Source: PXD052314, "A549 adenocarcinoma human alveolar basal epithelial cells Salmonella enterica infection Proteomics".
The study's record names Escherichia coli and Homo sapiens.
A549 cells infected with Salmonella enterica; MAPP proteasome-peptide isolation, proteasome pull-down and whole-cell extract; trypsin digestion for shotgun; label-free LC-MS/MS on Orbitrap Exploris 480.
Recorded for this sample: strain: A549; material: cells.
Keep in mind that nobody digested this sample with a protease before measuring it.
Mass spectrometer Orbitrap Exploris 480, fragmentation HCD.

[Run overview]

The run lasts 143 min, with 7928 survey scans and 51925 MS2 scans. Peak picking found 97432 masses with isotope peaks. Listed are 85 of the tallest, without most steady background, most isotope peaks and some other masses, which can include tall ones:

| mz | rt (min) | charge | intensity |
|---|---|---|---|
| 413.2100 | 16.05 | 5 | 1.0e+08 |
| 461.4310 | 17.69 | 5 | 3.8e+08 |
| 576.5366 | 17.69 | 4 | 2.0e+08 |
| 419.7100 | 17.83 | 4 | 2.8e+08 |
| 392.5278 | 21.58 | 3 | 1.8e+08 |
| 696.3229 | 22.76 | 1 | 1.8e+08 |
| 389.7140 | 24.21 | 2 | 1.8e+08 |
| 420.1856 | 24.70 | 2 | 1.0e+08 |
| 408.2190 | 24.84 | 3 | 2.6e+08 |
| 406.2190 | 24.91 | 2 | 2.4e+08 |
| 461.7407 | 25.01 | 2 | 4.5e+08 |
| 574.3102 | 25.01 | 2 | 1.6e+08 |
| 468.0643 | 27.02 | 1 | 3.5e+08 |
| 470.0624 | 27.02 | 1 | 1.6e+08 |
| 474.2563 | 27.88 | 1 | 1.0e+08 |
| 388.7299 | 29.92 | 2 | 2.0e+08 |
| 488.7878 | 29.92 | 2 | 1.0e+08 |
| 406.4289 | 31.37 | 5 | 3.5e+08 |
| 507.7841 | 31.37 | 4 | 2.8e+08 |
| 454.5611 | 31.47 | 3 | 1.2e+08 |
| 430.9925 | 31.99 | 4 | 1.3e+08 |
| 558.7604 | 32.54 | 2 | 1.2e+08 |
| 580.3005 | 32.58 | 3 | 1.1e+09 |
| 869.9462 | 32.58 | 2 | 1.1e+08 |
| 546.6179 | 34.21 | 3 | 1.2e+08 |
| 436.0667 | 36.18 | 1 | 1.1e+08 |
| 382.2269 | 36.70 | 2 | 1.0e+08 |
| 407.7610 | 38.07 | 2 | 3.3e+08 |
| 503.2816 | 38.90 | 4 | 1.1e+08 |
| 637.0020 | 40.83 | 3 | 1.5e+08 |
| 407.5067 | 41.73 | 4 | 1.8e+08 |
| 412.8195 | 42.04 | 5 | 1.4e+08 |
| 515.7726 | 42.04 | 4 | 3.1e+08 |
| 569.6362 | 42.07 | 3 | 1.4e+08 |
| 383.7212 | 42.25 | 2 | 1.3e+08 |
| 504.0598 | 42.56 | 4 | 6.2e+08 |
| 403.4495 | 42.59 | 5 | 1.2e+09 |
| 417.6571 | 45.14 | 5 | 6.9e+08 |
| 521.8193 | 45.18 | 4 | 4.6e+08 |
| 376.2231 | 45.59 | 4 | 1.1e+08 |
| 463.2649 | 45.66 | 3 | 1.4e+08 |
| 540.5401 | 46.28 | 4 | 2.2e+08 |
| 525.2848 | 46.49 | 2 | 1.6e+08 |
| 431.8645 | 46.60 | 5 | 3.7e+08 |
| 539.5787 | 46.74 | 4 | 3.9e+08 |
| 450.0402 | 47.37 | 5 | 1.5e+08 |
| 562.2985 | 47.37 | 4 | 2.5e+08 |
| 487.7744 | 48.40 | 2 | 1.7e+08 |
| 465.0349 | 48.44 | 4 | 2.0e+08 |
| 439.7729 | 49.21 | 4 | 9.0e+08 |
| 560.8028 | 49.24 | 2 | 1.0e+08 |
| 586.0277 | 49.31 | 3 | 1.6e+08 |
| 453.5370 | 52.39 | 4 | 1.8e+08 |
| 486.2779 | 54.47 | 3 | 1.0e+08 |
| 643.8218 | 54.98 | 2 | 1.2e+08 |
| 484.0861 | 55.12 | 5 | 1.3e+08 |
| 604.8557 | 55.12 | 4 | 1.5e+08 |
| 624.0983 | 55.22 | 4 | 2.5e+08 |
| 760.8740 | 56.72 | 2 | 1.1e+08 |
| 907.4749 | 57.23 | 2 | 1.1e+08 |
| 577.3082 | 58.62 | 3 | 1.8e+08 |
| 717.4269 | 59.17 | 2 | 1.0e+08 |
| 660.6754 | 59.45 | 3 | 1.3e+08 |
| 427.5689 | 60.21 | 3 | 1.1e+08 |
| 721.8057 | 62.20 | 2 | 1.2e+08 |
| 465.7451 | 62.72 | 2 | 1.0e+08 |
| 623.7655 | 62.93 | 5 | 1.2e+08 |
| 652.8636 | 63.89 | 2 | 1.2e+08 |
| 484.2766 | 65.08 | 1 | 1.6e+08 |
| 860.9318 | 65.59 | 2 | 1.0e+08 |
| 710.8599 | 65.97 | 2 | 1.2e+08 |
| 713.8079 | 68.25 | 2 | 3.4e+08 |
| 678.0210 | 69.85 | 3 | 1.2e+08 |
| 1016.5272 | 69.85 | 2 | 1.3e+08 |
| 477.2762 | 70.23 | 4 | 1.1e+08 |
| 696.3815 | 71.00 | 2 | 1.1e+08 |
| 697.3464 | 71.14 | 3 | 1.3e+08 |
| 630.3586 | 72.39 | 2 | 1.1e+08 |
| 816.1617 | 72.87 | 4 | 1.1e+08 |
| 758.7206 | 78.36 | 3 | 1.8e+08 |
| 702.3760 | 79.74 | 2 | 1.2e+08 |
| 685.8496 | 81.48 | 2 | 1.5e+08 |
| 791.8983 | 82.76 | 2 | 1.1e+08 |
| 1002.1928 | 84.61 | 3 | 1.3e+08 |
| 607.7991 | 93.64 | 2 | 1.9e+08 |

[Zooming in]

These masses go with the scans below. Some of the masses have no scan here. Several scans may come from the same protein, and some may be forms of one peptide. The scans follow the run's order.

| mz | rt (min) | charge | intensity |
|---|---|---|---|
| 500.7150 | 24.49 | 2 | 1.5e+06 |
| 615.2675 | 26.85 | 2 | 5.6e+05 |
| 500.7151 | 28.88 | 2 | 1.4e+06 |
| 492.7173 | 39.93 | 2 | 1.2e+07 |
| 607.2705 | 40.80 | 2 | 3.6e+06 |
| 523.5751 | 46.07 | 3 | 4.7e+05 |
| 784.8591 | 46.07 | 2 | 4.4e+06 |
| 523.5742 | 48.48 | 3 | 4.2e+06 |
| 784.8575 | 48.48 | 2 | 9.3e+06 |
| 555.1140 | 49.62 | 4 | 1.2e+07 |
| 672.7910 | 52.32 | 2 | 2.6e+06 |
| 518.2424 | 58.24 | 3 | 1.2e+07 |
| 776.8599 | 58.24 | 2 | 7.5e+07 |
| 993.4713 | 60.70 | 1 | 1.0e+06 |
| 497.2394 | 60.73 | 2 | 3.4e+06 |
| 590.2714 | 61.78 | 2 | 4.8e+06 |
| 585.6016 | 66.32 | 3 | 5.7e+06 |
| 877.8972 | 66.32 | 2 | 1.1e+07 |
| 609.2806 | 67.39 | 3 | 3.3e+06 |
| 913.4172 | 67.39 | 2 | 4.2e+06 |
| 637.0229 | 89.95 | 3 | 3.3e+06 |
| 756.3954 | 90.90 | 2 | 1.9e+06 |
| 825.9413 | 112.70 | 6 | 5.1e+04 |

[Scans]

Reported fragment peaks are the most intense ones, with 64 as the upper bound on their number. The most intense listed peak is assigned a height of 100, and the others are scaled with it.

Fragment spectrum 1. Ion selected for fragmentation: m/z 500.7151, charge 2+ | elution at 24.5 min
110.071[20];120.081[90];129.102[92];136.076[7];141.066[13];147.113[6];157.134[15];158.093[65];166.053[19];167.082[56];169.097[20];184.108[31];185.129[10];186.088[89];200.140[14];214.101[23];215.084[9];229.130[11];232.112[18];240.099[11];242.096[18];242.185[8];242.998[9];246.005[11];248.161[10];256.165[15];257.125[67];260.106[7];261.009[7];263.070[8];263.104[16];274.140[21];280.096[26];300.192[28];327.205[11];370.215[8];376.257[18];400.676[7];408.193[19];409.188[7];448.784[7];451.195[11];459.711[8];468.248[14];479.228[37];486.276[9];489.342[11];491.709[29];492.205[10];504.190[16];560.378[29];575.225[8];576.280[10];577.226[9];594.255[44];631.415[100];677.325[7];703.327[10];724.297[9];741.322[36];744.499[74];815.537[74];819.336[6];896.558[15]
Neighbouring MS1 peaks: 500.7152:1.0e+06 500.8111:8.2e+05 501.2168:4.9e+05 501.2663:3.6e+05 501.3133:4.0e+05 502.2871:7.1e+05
Proposed sequence: QMFDAKNM[Oxidation]
Posterior probability: 99%
Ion assignments: 120.081 = F immonium, 166.053 = y1, 232.112 = a2, 242.096 = b2-H2O, 260.106 = b2, 263.070 = y2-NH3, 280.096 = y2, 408.193 = y3, 409.188 = b7-H2O²⁺, 479.228 = y4, 491.709 = precursor-H2O²⁺, 492.205 = precursor-NH3²⁺, 504.190 = b4-H2O, 575.225 = b5-H2O, 577.226 = y5-NH3, 594.255 = y5, 677.325 = y6-CH4SO, 703.327 = b6-H2O, 724.297 = y6-NH3, 741.322 = y6

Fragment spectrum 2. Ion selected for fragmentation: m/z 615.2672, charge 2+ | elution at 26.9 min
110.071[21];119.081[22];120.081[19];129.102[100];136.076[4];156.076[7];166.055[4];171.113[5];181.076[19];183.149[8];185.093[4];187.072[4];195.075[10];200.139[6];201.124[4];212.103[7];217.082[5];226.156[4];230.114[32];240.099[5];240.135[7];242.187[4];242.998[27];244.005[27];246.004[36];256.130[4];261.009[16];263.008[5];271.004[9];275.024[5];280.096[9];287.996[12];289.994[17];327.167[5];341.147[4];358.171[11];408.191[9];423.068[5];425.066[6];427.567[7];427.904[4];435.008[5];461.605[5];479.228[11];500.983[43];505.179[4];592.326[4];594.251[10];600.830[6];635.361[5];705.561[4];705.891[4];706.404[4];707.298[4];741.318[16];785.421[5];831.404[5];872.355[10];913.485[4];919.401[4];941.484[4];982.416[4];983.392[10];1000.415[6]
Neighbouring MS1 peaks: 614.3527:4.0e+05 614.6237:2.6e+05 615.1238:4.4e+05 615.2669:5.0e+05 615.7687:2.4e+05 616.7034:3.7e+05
Compared with scan 1, the neutral mass is about 229.10 Da heavier. Recurring here: that scan's y1, y2, y3, y4, y5 and y6.
Proposed sequence: TQQMFDAKNM[Oxidation]
Posterior probability: 98%
Ion assignments: 120.081 = F immonium, 166.055 = y1, 212.103 = b2-H2O, 230.114 = b2, 280.096 = y2, 341.147 = b3-NH3, 358.171 = b3, 408.191 = y3, 479.228 = y4, 594.251 = y5, 741.318 = y6, 872.355 = y7, 982.416 = y8-H2O, 983.392 = y8-NH3, 1000.415 = y8

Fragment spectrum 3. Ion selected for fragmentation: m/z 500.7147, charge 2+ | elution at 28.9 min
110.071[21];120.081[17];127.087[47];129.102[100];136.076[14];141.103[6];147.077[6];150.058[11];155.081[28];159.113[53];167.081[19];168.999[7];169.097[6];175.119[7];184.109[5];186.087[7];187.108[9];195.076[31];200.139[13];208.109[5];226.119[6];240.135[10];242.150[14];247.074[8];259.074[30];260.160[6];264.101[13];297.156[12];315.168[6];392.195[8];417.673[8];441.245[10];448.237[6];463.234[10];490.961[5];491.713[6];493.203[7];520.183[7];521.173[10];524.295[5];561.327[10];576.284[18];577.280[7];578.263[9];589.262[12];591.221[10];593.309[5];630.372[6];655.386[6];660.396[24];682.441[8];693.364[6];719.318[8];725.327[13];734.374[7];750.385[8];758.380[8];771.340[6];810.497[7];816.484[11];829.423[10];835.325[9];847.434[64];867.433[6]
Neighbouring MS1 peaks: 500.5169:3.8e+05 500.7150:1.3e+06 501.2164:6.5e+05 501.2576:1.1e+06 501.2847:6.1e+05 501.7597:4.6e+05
Proposed sequence: QM[Oxidation]FDAKNM
Posterior probability: 99%
Ion assignments: 120.081 = F immonium, 150.058 = y1, 247.074 = y2-NH3, 259.074 = b2-NH3, 264.101 = y2, 392.195 = y3, 417.673 = b7-NH3²⁺, 463.234 = y4, 491.713 = precursor-H2O²⁺, 520.183 = b4-H2O, 521.173 = b4-NH3, 578.263 = y5, 591.221 = b5-H2O, 719.318 = b6-H2O, 725.327 = y6
Likely co-fragmented peptide: ANGVVLATEK [z=2] - 186.087 = b2, 441.245 = b5, 448.237 = y4, 561.327 = y5, 660.396 = y6, 816.484 = y8

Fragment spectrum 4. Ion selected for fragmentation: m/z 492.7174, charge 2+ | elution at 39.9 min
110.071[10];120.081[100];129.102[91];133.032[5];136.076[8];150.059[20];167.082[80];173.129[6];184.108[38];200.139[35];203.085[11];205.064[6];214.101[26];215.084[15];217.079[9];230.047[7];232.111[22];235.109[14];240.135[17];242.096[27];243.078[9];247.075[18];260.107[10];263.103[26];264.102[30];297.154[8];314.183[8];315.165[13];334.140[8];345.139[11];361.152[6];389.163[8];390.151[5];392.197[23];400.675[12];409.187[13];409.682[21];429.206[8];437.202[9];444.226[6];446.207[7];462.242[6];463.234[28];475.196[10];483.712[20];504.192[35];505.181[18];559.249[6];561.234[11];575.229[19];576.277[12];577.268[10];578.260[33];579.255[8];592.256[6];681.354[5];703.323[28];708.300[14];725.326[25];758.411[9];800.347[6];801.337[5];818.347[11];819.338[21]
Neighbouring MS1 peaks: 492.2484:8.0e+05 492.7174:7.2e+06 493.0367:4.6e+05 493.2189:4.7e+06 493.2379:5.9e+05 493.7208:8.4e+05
Against scan 3, this peptide measures about 15.99 Da lighter. Recurring here: scan 3's y1, y2, y3, y4, y5 and y6.
Proposed sequence: QMFDAKNM
Posterior probability: 99%
Ion assignments: 120.081 = F immonium, 150.059 = y1, 200.139 = int AK, 232.111 = a2, 235.109 = int FD-CO, 242.096 = b2-H2O, 243.078 = b2-NH3, 247.075 = y2-NH3, 260.107 = b2, 263.103 = int FD, 264.102 = y2, 314.183 = int AKN, 315.165 = int DAK, 334.140 = int FDA, 389.163 = b3-H2O, 390.151 = b3-NH3, 392.197 = y3, 409.187 = b7-H2O²⁺, 409.682 = b7-NH3²⁺, 429.206 = int DAKN, 446.207 = y4-NH3, 463.234 = y4, 483.712 = precursor-H2O²⁺, 504.192 = b4-H2O, 561.234 = y5-NH3, 575.229 = b5-H2O, 578.260 = y5, 703.323 = b6-H2O, 708.300 = y6-NH3, 725.326 = y6, 818.347 = b7-NH3

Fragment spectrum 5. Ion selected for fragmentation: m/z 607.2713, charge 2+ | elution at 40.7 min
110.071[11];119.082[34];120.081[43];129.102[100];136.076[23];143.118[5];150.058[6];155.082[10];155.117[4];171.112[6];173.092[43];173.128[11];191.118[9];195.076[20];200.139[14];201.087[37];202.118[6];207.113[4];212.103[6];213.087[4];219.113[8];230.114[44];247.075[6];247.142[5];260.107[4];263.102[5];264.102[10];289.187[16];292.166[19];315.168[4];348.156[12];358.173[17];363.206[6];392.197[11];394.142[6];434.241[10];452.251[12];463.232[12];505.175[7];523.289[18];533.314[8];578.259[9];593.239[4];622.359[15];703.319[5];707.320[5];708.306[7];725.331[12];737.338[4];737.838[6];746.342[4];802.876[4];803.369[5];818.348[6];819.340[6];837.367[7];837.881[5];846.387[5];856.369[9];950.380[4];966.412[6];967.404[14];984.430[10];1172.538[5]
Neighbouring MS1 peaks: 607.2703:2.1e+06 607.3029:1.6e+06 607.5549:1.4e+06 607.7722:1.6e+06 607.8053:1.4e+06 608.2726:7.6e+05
Against scan 2, this peptide measures about 15.99 Da lighter. The peaks in common include scan 2's b2 and b3. Shifted by that mass: scan 2's y1 to 150.058, y2 to 264.102, y3 to 392.197, y4 to 463.232, y5 to 578.259.
Proposed sequence: TQQMFDAKNM
Posterior probability: 99%
Ion assignments: 120.081 = F immonium, 150.058 = y1, 202.118 = a2, 212.103 = b2-H2O, 213.087 = b2-NH3, 230.114 = b2, 247.075 = y2-NH3, 264.102 = y2, 315.168 = int DAK, 358.173 = b3, 392.197 = y3, 394.142 = int MFD, 463.232 = y4, 578.259 = y5, 707.320 = y6-H2O, 708.306 = y6-NH3, 725.331 = y6, 856.369 = y7, 966.412 = y8-H2O, 967.404 = y8-NH3, 984.430 = y8
Likely co-fragmented peptide: AEFATGNDRKEAAENSLVAYKAA [z=4] - 201.087 = b2, 289.187 = y3, 348.156 = b3, 452.251 = y4, 523.289 = y5, 622.359 = y6

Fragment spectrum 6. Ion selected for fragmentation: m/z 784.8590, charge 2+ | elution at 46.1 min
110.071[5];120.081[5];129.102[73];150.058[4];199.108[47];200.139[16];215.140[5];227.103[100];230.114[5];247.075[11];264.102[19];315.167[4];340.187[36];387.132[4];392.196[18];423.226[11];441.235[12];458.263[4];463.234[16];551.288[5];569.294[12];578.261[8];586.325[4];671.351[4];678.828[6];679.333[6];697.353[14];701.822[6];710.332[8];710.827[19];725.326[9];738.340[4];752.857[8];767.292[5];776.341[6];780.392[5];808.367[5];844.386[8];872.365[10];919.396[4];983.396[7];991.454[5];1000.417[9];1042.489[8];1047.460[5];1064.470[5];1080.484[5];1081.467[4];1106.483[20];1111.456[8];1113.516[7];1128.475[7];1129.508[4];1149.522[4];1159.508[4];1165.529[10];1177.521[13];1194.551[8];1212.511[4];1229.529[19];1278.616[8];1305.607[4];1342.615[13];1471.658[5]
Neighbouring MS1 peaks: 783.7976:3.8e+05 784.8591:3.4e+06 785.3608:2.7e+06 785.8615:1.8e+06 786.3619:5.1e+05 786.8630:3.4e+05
Against scan 2, this peptide measures about 339.18 Da heavier. The peaks in common include scan 2's y7 and y8. Shifted by that mass: scan 2's b2 to 569.294 (b5 here), b3 to 697.353 (b6 here).
Proposed sequence: PELTQQM[Oxidation]FDAKNM
Posterior probability: 99%
Ion assignments: 120.081 = F immonium, 150.058 = y1, 199.108 = a2, 200.139 = int AK, 215.140 = int LT, 227.103 = b2, 230.114 = int TQ, 247.075 = y2-NH3, 264.102 = y2, 315.167 = int DAK, 340.187 = b3, 392.196 = y3, 423.226 = b4-H2O, 441.235 = b4, 463.234 = y4, 551.288 = b5-H2O, 569.294 = b5, 578.261 = y5, 697.353 = b6, 701.822 = b12-NH3²⁺, 710.332 = b12²⁺, 725.326 = y6, 752.857 = precursor-CH4SO²⁺, 776.341 = precursor-NH3²⁺, 780.392 = b7-CH4SO, 808.367 = y7-CH4SO, 844.386 = b7, 872.365 = y7, 983.396 = y8-NH3, 991.454 = b8, 1000.417 = y8, 1042.489 = b9-CH4SO, 1106.483 = b9, 1111.456 = y9-NH3, 1113.516 = b10-CH4SO, 1128.475 = y9, 1149.522 = a10, 1159.508 = b10-H2O, 1165.529 = y10-CH4SO, 1177.521 = b10, 1212.511 = y10-NH3, 1229.529 = y10, 1278.616 = y11-CH4SO, 1305.607 = b11, 1342.615 = y11, 1471.658 = y12

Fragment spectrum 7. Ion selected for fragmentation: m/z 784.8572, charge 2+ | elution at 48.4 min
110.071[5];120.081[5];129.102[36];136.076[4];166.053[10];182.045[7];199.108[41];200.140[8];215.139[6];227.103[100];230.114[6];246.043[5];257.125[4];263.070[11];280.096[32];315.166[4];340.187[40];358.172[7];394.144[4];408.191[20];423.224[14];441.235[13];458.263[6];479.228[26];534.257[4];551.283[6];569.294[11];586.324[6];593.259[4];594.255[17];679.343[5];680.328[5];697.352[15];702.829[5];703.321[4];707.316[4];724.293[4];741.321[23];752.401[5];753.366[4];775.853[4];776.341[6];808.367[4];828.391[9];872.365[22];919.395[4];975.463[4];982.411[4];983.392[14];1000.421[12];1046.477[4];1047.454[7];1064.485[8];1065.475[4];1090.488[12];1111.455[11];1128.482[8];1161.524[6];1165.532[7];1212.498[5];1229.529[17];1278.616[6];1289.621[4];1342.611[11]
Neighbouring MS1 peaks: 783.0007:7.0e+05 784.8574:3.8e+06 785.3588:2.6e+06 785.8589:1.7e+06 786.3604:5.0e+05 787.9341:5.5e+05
The same precursor as scan 6, but 2 min later. A modification may sit on another residue here, which would move the fragments between the two sites. The peaks in common include that scan's b4, b5, b6, y7, y8, y9, y10 and y11.
Proposed sequence: PELTQQMFDAKNM[Oxidation]
Posterior probability: 99%
Ion assignments: 120.081 = F immonium, 166.053 = y1, 199.108 = a2, 200.140 = int AK, 215.139 = int LT, 227.103 = b2, 230.114 = int TQ, 257.125 = int QQ, 263.070 = y2-NH3, 280.096 = y2, 315.166 = int DAK, 340.187 = b3, 358.172 = int TQQ, 394.144 = int MFD, 408.191 = y3, 423.224 = b4-H2O, 441.235 = b4, 479.228 = y4, 551.283 = b5-H2O, 569.294 = b5, 594.255 = y5, 679.343 = b6-H2O, 680.328 = b6-NH3, 697.352 = b6, 724.293 = y6-NH3, 741.321 = y6, 775.853 = precursor-H2O²⁺, 776.341 = precursor-NH3²⁺, 808.367 = y7-CH4SO, 828.391 = b7, 872.365 = y7, 975.463 = b8, 982.411 = y8-H2O, 983.392 = y8-NH3, 1000.421 = y8, 1064.485 = y9-CH4SO, 1090.488 = b9, 1111.455 = y9-NH3, 1128.482 = y9, 1161.524 = b10, 1165.532 = y10-CH4SO, 1212.498 = y10-NH3, 1229.529 = y10, 1278.616 = y11-CH4SO, 1289.621 = b11, 1342.611 = y11

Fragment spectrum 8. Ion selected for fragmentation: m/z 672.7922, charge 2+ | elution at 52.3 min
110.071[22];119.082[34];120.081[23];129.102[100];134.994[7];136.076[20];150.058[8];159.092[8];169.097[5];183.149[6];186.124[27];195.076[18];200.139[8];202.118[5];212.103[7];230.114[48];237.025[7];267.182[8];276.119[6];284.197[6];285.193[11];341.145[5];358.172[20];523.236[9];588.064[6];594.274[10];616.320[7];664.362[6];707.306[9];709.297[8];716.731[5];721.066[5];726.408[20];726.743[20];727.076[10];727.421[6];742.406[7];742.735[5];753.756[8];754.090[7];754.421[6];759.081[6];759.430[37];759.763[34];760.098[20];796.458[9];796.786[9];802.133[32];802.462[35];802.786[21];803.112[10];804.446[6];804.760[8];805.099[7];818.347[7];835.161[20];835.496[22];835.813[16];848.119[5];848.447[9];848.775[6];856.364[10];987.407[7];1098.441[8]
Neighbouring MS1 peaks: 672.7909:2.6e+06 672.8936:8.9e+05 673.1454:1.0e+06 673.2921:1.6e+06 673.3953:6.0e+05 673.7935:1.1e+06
Relative to scan 5, the neutral mass is about 131.04 Da heavier. The peaks in common include scan 5's b2, b3 and y1. Moved by the same mass: that scan's y3 to 523.236 (y4 here), y4 to 594.274 (y5 here), y5 to 709.297 (y6 here), y6 to 856.364 (y7 here), y7 to 987.407 (y8 here).
Proposed sequence: TQQMFDAKNMM
Posterior probability: 99%
Ion assignments: 120.081 = F immonium, 150.058 = y1, 202.118 = a2, 212.103 = b2-H2O, 230.114 = b2, 341.145 = b3-NH3, 358.172 = b3, 523.236 = y4, 594.274 = y5, 709.297 = y6, 856.364 = y7, 987.407 = y8, 1098.441 = y9-NH3

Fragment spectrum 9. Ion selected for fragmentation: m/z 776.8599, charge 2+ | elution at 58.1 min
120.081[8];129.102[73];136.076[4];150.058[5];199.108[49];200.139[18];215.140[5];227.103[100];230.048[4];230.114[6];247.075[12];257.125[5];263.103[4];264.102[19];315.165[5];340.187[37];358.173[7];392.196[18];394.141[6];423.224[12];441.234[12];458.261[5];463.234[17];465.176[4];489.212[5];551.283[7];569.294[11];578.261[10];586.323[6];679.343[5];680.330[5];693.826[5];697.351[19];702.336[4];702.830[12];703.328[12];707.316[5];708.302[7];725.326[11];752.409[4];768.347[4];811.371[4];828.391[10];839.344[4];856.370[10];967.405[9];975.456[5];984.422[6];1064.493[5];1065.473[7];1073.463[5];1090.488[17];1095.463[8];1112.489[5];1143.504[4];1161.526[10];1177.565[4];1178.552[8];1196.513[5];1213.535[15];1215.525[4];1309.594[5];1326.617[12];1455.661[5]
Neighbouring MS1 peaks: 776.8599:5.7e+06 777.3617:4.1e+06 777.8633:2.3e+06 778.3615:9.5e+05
Against scan 7, this peptide measures about 15.99 Da lighter. Recurring here: scan 7's b3, b4, b5, b6, b7, b8, b9 and b10. Moved by the same mass: scan 7's y1 to 150.058, y2 to 264.102, y3 to 392.196, y4 to 463.234, y5 to 578.261.
Proposed sequence: PELTQQMFDAKNM
Posterior probability: 99%
Ion assignments: 120.081 = F immonium, 150.058 = y1, 199.108 = a2, 200.139 = int AK, 215.140 = int LT, 227.103 = b2, 230.114 = int TQ, 247.075 = y2-NH3, 257.125 = int QQ, 263.103 = int FD, 264.102 = y2, 315.165 = int DAK, 340.187 = b3, 358.173 = int TQQ, 392.196 = y3, 394.141 = int MFD, 423.224 = b4-H2O, 441.234 = b4, 463.234 = y4, 489.212 = int TQQM, 551.283 = b5-H2O, 569.294 = b5, 578.261 = y5, 679.343 = b6-H2O, 680.330 = b6-NH3, 693.826 = b12-NH3²⁺, 697.351 = b6, 702.336 = b12²⁺, 707.316 = y6-H2O, 708.302 = y6-NH3, 725.326 = y6, 768.347 = precursor-NH3²⁺, 811.371 = b7-NH3, 828.391 = b7, 839.344 = y7-NH3, 856.370 = y7, 967.405 = y8-NH3, 975.456 = b8, 984.422 = y8, 1073.463 = b9-NH3, 1090.488 = b9, 1095.463 = y9-NH3, 1112.489 = y9, 1161.526 = b10, 1196.513 = y10-NH3, 1213.535 = y10, 1309.594 = y11-NH3, 1326.617 = y11, 1455.661 = y12

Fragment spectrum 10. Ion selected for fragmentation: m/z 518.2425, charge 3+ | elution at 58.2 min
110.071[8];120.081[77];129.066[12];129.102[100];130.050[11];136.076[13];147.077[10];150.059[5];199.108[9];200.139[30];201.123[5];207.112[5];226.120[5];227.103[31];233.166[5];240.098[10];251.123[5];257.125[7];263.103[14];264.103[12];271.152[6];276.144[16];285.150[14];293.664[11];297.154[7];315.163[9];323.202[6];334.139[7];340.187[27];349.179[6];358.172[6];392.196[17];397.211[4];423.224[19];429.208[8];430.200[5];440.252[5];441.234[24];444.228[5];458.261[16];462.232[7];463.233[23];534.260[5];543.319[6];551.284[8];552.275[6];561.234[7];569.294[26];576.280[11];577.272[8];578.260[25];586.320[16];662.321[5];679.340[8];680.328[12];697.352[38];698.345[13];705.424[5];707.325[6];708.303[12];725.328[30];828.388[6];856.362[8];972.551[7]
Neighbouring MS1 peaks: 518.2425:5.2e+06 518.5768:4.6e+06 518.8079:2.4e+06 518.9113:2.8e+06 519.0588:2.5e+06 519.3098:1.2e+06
Same neutral mass as scan 9, at another charge and at about the same time. Shared peaks include that scan's b7, y1, y2, y3, y4, y5, y6 and y7.
Proposed sequence: PELTQQMFDAKNM
Posterior probability: 99%
Ion assignments: 120.081 = F immonium, 150.059 = y1, 199.108 = a2, 200.139 = int AK, 227.103 = b2, 257.125 = int QQ, 263.103 = int FD, 264.103 = y2, 315.163 = int DAK, 334.139 = int FDA, 340.187 = b3, 358.172 = int TQQ, 392.196 = y3, 423.224 = b4-H2O, 429.208 = int DAKN, 441.234 = b4, 462.232 = int FDAK, 463.233 = y4, 551.284 = b5-H2O, 561.234 = y5-NH3, 569.294 = b5, 578.260 = y5, 679.340 = b6-H2O, 680.328 = b6-NH3, 697.352 = b6, 707.325 = y6-H2O, 708.303 = y6-NH3, 725.328 = y6, 828.388 = b7, 856.362 = y7

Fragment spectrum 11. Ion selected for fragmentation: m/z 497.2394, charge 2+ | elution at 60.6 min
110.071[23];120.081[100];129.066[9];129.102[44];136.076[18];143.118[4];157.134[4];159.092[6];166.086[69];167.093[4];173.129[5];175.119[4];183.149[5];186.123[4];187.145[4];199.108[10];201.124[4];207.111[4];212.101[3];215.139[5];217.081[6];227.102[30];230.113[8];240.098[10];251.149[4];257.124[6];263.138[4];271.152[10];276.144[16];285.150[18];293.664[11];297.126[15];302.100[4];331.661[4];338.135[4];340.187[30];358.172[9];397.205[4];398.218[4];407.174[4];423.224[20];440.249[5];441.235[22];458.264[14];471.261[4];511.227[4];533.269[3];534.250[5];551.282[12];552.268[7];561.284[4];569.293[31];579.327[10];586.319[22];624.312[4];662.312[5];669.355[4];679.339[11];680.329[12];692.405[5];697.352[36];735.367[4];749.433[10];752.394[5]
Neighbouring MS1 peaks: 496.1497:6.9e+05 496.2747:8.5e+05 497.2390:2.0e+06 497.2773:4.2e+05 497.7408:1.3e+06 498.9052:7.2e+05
Against scan 9, the neutral mass is about 559.24 Da lighter. Shared peaks include scan 9's b2, b3, b4, b5 and b6. Shifted by that mass: scan 9's y6 to 166.086 (y1 here), y7 to 297.126 (y2 here).
Proposed sequence: PELTQQMF
Posterior probability: 99%
Ion assignments: 120.081 = F immonium, 166.086 = y1, 187.145 = int LT-CO, 199.108 = a2, 215.139 = int LT, 227.102 = b2, 230.113 = int TQ, 257.124 = int QQ, 297.126 = y2, 340.187 = b3, 358.172 = int TQQ, 407.174 = y3-H2O, 423.224 = b4-H2O, 441.235 = b4, 551.282 = b5-H2O, 552.268 = b5-NH3, 569.293 = b5, 669.355 = a6, 679.339 = b6-H2O, 680.329 = b6-NH3, 697.352 = b6

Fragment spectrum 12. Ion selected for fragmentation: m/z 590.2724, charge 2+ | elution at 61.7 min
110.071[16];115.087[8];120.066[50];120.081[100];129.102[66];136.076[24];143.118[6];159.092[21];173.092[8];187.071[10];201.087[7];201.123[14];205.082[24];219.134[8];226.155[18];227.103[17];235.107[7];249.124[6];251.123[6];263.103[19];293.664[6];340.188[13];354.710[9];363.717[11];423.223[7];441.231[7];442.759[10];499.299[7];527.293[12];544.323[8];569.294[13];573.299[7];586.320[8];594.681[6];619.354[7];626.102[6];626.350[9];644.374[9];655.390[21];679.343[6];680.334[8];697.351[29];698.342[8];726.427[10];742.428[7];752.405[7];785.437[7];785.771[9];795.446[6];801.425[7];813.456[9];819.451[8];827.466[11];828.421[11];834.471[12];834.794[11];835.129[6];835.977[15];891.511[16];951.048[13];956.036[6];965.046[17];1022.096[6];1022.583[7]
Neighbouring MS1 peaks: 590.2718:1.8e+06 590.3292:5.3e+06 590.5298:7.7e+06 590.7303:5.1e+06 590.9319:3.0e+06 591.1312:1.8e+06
Compared with scan 11, the neutral mass is about 186.07 Da heavier. The peaks in common include that scan's b2, b3, b4, b5 and b6.
Proposed sequence: PELTQQMFDA
Posterior probability: 99%
Ion assignments: 120.081 = F immonium, 187.071 = y2-H2O, 205.082 = y2, 227.103 = b2, 340.188 = b3, 423.223 = b4-H2O, 441.231 = b4, 569.294 = b5, 679.343 = b6-H2O, 697.351 = b6

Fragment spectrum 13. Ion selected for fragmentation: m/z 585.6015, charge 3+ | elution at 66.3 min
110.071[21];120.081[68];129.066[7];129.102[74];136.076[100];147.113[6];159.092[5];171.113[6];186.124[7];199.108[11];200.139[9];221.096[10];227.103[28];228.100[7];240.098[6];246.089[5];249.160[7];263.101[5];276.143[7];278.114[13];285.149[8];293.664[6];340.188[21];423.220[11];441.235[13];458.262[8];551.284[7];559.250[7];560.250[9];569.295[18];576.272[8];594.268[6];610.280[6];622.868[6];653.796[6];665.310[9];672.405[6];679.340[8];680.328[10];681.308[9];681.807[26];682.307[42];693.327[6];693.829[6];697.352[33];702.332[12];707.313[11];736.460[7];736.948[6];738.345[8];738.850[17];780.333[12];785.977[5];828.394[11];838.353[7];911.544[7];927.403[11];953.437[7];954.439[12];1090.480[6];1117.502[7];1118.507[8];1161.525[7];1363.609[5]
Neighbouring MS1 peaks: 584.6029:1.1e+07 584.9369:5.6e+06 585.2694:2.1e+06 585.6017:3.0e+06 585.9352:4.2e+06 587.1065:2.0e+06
Relative to scan 10, this peptide measures about 202.08 Da heavier. Recurring here: scan 10's b2, b3, b4, b5, b6 and b7. Shifted by that mass: that scan's y3 to 594.268 (y5 here), y4 to 665.310 (y6 here), y5 to 780.333 (y7 here), y6 to 927.403 (y8 here).
Proposed sequence: PELTQQMFDAKNMMA
Posterior probability: 99%
Ion assignments: 120.081 = F immonium, 199.108 = a2, 221.096 = y2, 227.103 = b2, 340.188 = b3, 423.220 = b4-H2O, 441.235 = b4, 551.284 = b5-H2O, 569.295 = b5, 594.268 = y5, 665.310 = y6, 679.340 = b6-H2O, 680.328 = b6-NH3, 693.327 = b12-H2O²⁺, 693.829 = b12-NH3²⁺, 697.352 = b6, 702.332 = b12²⁺, 780.333 = y7, 828.394 = b7, 927.403 = y8, 1090.480 = b9, 1161.525 = b10

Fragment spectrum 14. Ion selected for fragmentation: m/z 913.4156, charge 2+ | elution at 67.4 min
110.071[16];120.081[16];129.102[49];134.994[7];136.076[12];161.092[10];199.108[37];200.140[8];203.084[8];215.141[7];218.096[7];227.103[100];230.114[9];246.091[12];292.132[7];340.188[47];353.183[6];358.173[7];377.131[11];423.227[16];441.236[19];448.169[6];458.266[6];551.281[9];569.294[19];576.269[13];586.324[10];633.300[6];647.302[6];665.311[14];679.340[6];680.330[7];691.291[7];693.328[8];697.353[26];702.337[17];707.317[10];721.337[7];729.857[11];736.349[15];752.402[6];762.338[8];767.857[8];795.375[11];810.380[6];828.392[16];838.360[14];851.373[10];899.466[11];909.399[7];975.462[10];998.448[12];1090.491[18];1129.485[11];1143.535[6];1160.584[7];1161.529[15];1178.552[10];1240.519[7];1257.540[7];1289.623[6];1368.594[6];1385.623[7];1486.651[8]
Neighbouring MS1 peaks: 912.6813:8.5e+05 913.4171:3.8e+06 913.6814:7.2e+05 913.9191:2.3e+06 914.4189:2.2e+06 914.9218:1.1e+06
Against scan 13, the neutral mass is about 71.03 Da heavier. Shared peaks include that scan's b3, b4, b5, b6, b7, b9, b10 and b12²⁺. Shifted by that mass: scan 13's y2 to 292.132 (y3 here), y5 to 665.311 (y6 here), y6 to 736.349 (y7 here), y7 to 851.373 (y8 here), y8 to 998.448 (y9 here).
Proposed sequence: PELTQQMFDAKNMMAA
Posterior probability: 99%
Ion assignments: 120.081 = F immonium, 161.092 = y2, 199.108 = a2, 200.140 = int AK, 203.084 = int MA, 215.141 = int LT, 218.096 = int NM-CO, 227.103 = b2, 230.114 = int TQ, 246.091 = int NM, 292.132 = y3, 340.188 = b3, 358.173 = int TQQ, 377.131 = int NMM, 423.227 = b4-H2O, 441.236 = b4, 448.169 = int NMMA, 551.281 = b5-H2O, 569.294 = b5, 665.311 = y6, 679.340 = b6-H2O, 680.330 = b6-NH3, 693.328 = b12-H2O²⁺, 697.353 = b6, 702.337 = b12²⁺, 736.349 = y7, 767.857 = b13²⁺, 810.380 = b7-H2O, 828.392 = b7, 851.373 = y8, 975.462 = b8, 998.448 = y9, 1090.491 = b9, 1129.485 = y10, 1161.529 = b10, 1240.519 = y11-NH3, 1257.540 = y11, 1289.623 = b11, 1486.651 = y13

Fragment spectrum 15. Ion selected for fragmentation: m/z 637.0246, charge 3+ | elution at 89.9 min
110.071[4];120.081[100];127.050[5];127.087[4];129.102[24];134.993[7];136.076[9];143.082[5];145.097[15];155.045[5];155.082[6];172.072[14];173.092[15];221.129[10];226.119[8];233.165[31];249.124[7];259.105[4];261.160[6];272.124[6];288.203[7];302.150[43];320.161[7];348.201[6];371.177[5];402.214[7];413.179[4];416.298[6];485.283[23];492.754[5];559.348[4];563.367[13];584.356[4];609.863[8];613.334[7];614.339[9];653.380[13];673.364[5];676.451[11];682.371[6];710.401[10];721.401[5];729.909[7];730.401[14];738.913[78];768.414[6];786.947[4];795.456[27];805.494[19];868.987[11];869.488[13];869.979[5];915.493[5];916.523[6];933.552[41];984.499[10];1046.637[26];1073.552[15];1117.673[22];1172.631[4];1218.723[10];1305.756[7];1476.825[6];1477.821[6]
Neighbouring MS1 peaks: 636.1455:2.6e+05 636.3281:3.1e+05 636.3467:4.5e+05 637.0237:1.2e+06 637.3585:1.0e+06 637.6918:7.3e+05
Proposed sequence: ATFIGNSTAIQELFKRI
Posterior probability: 99%
Ion assignments: 120.081 = F immonium, 145.097 = a2, 155.082 = b2-H2O, 172.072 = int GN, 173.092 = b2, 221.129 = int TF-CO, 233.165 = int FI-CO, 249.124 = int TF, 259.105 = int GNS, 261.160 = int FI, 288.203 = y2, 302.150 = b3-H2O, 320.161 = b3, 416.298 = y3, 563.367 = y4, 609.863 = y10²⁺, 653.380 = y11²⁺, 676.451 = y5, 710.401 = y12²⁺, 729.909 = y13-H2O²⁺, 730.401 = y13-NH3²⁺, 738.913 = y13²⁺, 786.947 = y14-NH3²⁺, 795.456 = y14²⁺, 805.494 = y6, 868.987 = y15²⁺, 869.488 = y15²⁺ isotope, 916.523 = y7-NH3, 933.552 = y7, 1046.637 = y8, 1117.673 = y9, 1218.723 = y10, 1305.756 = y11, 1476.825 = y13, 1477.821 = y13 isotope

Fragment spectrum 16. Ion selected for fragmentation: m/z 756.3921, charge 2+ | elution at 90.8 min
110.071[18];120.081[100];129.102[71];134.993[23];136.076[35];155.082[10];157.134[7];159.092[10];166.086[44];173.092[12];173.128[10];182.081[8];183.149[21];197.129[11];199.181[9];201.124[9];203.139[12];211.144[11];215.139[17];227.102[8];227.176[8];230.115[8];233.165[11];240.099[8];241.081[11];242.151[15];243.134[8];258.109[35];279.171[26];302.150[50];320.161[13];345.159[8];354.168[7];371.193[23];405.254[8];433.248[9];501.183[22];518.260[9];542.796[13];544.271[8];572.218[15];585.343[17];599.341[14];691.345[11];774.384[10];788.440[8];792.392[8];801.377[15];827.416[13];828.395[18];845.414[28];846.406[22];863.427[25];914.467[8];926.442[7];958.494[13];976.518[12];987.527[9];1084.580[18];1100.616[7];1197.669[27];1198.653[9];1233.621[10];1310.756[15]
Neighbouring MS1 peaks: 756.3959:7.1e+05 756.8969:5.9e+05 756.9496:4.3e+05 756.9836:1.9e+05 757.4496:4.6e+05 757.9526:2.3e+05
Against scan 15, this peptide measures about 397.28 Da lighter. Shared peaks include that scan's b2 and b3. Moved by the same mass: scan 15's y4 to 166.086 (y1 here), y5 to 279.171 (y2 here).
Proposed sequence: ATFIGNSTAIQELF
Posterior probability: 99%
Ion assignments: 120.081 = F immonium, 155.082 = b2-H2O, 166.086 = y1, 173.092 = b2, 279.171 = y2, 302.150 = b3-H2O, 320.161 = b3, 371.193 = int IQE, 405.254 = a4, 433.248 = b4, 518.260 = y4-H2O, 691.345 = b7, 774.384 = b8-H2O, 792.392 = b8, 845.414 = b9-H2O, 846.406 = b9-NH3, 863.427 = b9, 958.494 = b10-H2O, 976.518 = b10, 1233.621 = b12

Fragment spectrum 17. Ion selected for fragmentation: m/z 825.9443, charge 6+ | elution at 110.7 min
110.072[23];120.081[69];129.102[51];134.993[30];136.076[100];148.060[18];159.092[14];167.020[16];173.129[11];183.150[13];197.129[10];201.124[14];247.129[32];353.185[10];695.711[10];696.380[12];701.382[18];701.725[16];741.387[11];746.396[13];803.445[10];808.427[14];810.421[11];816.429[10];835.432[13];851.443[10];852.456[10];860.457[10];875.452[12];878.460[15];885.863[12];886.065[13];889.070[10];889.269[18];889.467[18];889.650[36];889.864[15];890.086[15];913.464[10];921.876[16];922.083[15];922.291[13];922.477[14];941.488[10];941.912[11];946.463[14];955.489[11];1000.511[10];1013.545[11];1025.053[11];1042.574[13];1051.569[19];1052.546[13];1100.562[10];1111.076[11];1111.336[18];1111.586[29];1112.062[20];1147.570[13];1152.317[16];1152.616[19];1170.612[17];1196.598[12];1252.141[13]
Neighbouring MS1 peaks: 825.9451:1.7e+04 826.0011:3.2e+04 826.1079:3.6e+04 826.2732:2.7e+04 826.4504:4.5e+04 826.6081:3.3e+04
Proposed sequence: no reliable match

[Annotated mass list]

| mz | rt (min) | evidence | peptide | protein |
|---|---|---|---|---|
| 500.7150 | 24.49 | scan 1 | QMFDAKNM[Oxidation] | TUBB4B (or a close relative) |
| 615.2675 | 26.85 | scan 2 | TQQMFDAKNM[Oxidation] | TUBB4B (or a close relative) |
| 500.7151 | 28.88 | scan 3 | QM[Oxidation]FDAKNM | TUBB4B (or a close relative) |
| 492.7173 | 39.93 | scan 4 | QMFDAKNM | TUBB4B (or a close relative) |
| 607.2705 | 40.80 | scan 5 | TQQMFDAKNM | TUBB4B (or a close relative) |
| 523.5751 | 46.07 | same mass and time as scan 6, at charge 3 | PELTQQM[Oxidation]FDAKNM | TUBB4B (or a close relative) |
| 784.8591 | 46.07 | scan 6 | PELTQQM[Oxidation]FDAKNM | TUBB4B (or a close relative) |
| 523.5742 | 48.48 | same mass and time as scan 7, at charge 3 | PELTQQMFDAKNM[Oxidation] | TUBB4B (or a close relative) |
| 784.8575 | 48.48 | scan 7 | PELTQQMFDAKNM[Oxidation] | TUBB4B (or a close relative) |
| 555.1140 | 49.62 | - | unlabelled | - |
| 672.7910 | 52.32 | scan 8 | TQQMFDAKNMM | TUBB4B (or a close relative) |
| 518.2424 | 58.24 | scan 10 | PELTQQMFDAKNM | TUBB4B (or a close relative) |
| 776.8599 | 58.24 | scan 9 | PELTQQMFDAKNM | TUBB4B (or a close relative) |
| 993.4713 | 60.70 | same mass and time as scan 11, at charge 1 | PELTQQMF | TUBB4B (or a close relative) |
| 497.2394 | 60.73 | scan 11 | PELTQQMF | TUBB4B (or a close relative) |
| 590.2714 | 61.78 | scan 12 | PELTQQMFDA | TUBB4B (or a close relative) |
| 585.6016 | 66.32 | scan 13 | PELTQQMFDAKNMMA | TUBB4B (or a close relative) |
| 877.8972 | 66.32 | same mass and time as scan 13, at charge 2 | PELTQQMFDAKNMMA | TUBB4B (or a close relative) |
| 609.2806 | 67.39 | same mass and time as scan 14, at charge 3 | PELTQQMFDAKNMMAA | TUBB4B (or a close relative) |
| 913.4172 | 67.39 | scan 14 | PELTQQMFDAKNMMAA | TUBB4B (or a close relative) |
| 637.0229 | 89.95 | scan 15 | ATFIGNSTAIQELFKRI | TUBB4B (or a close relative) |
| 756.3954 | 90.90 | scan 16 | ATFIGNSTAIQELF | TUBB4B (or a close relative) |
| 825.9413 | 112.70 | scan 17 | unlabelled | - |

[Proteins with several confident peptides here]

- Scans 1, 2, 3, 4, 5, 6, 7, 8, 9, 10, 11, 12, 13, 14, 15 and 16: 10 peptides of Tubulin beta-4B chain (TUBB4B, P68371). These scans cover residues 287-302 and 365-381 of its 445 residues. Each could also come from a close relative.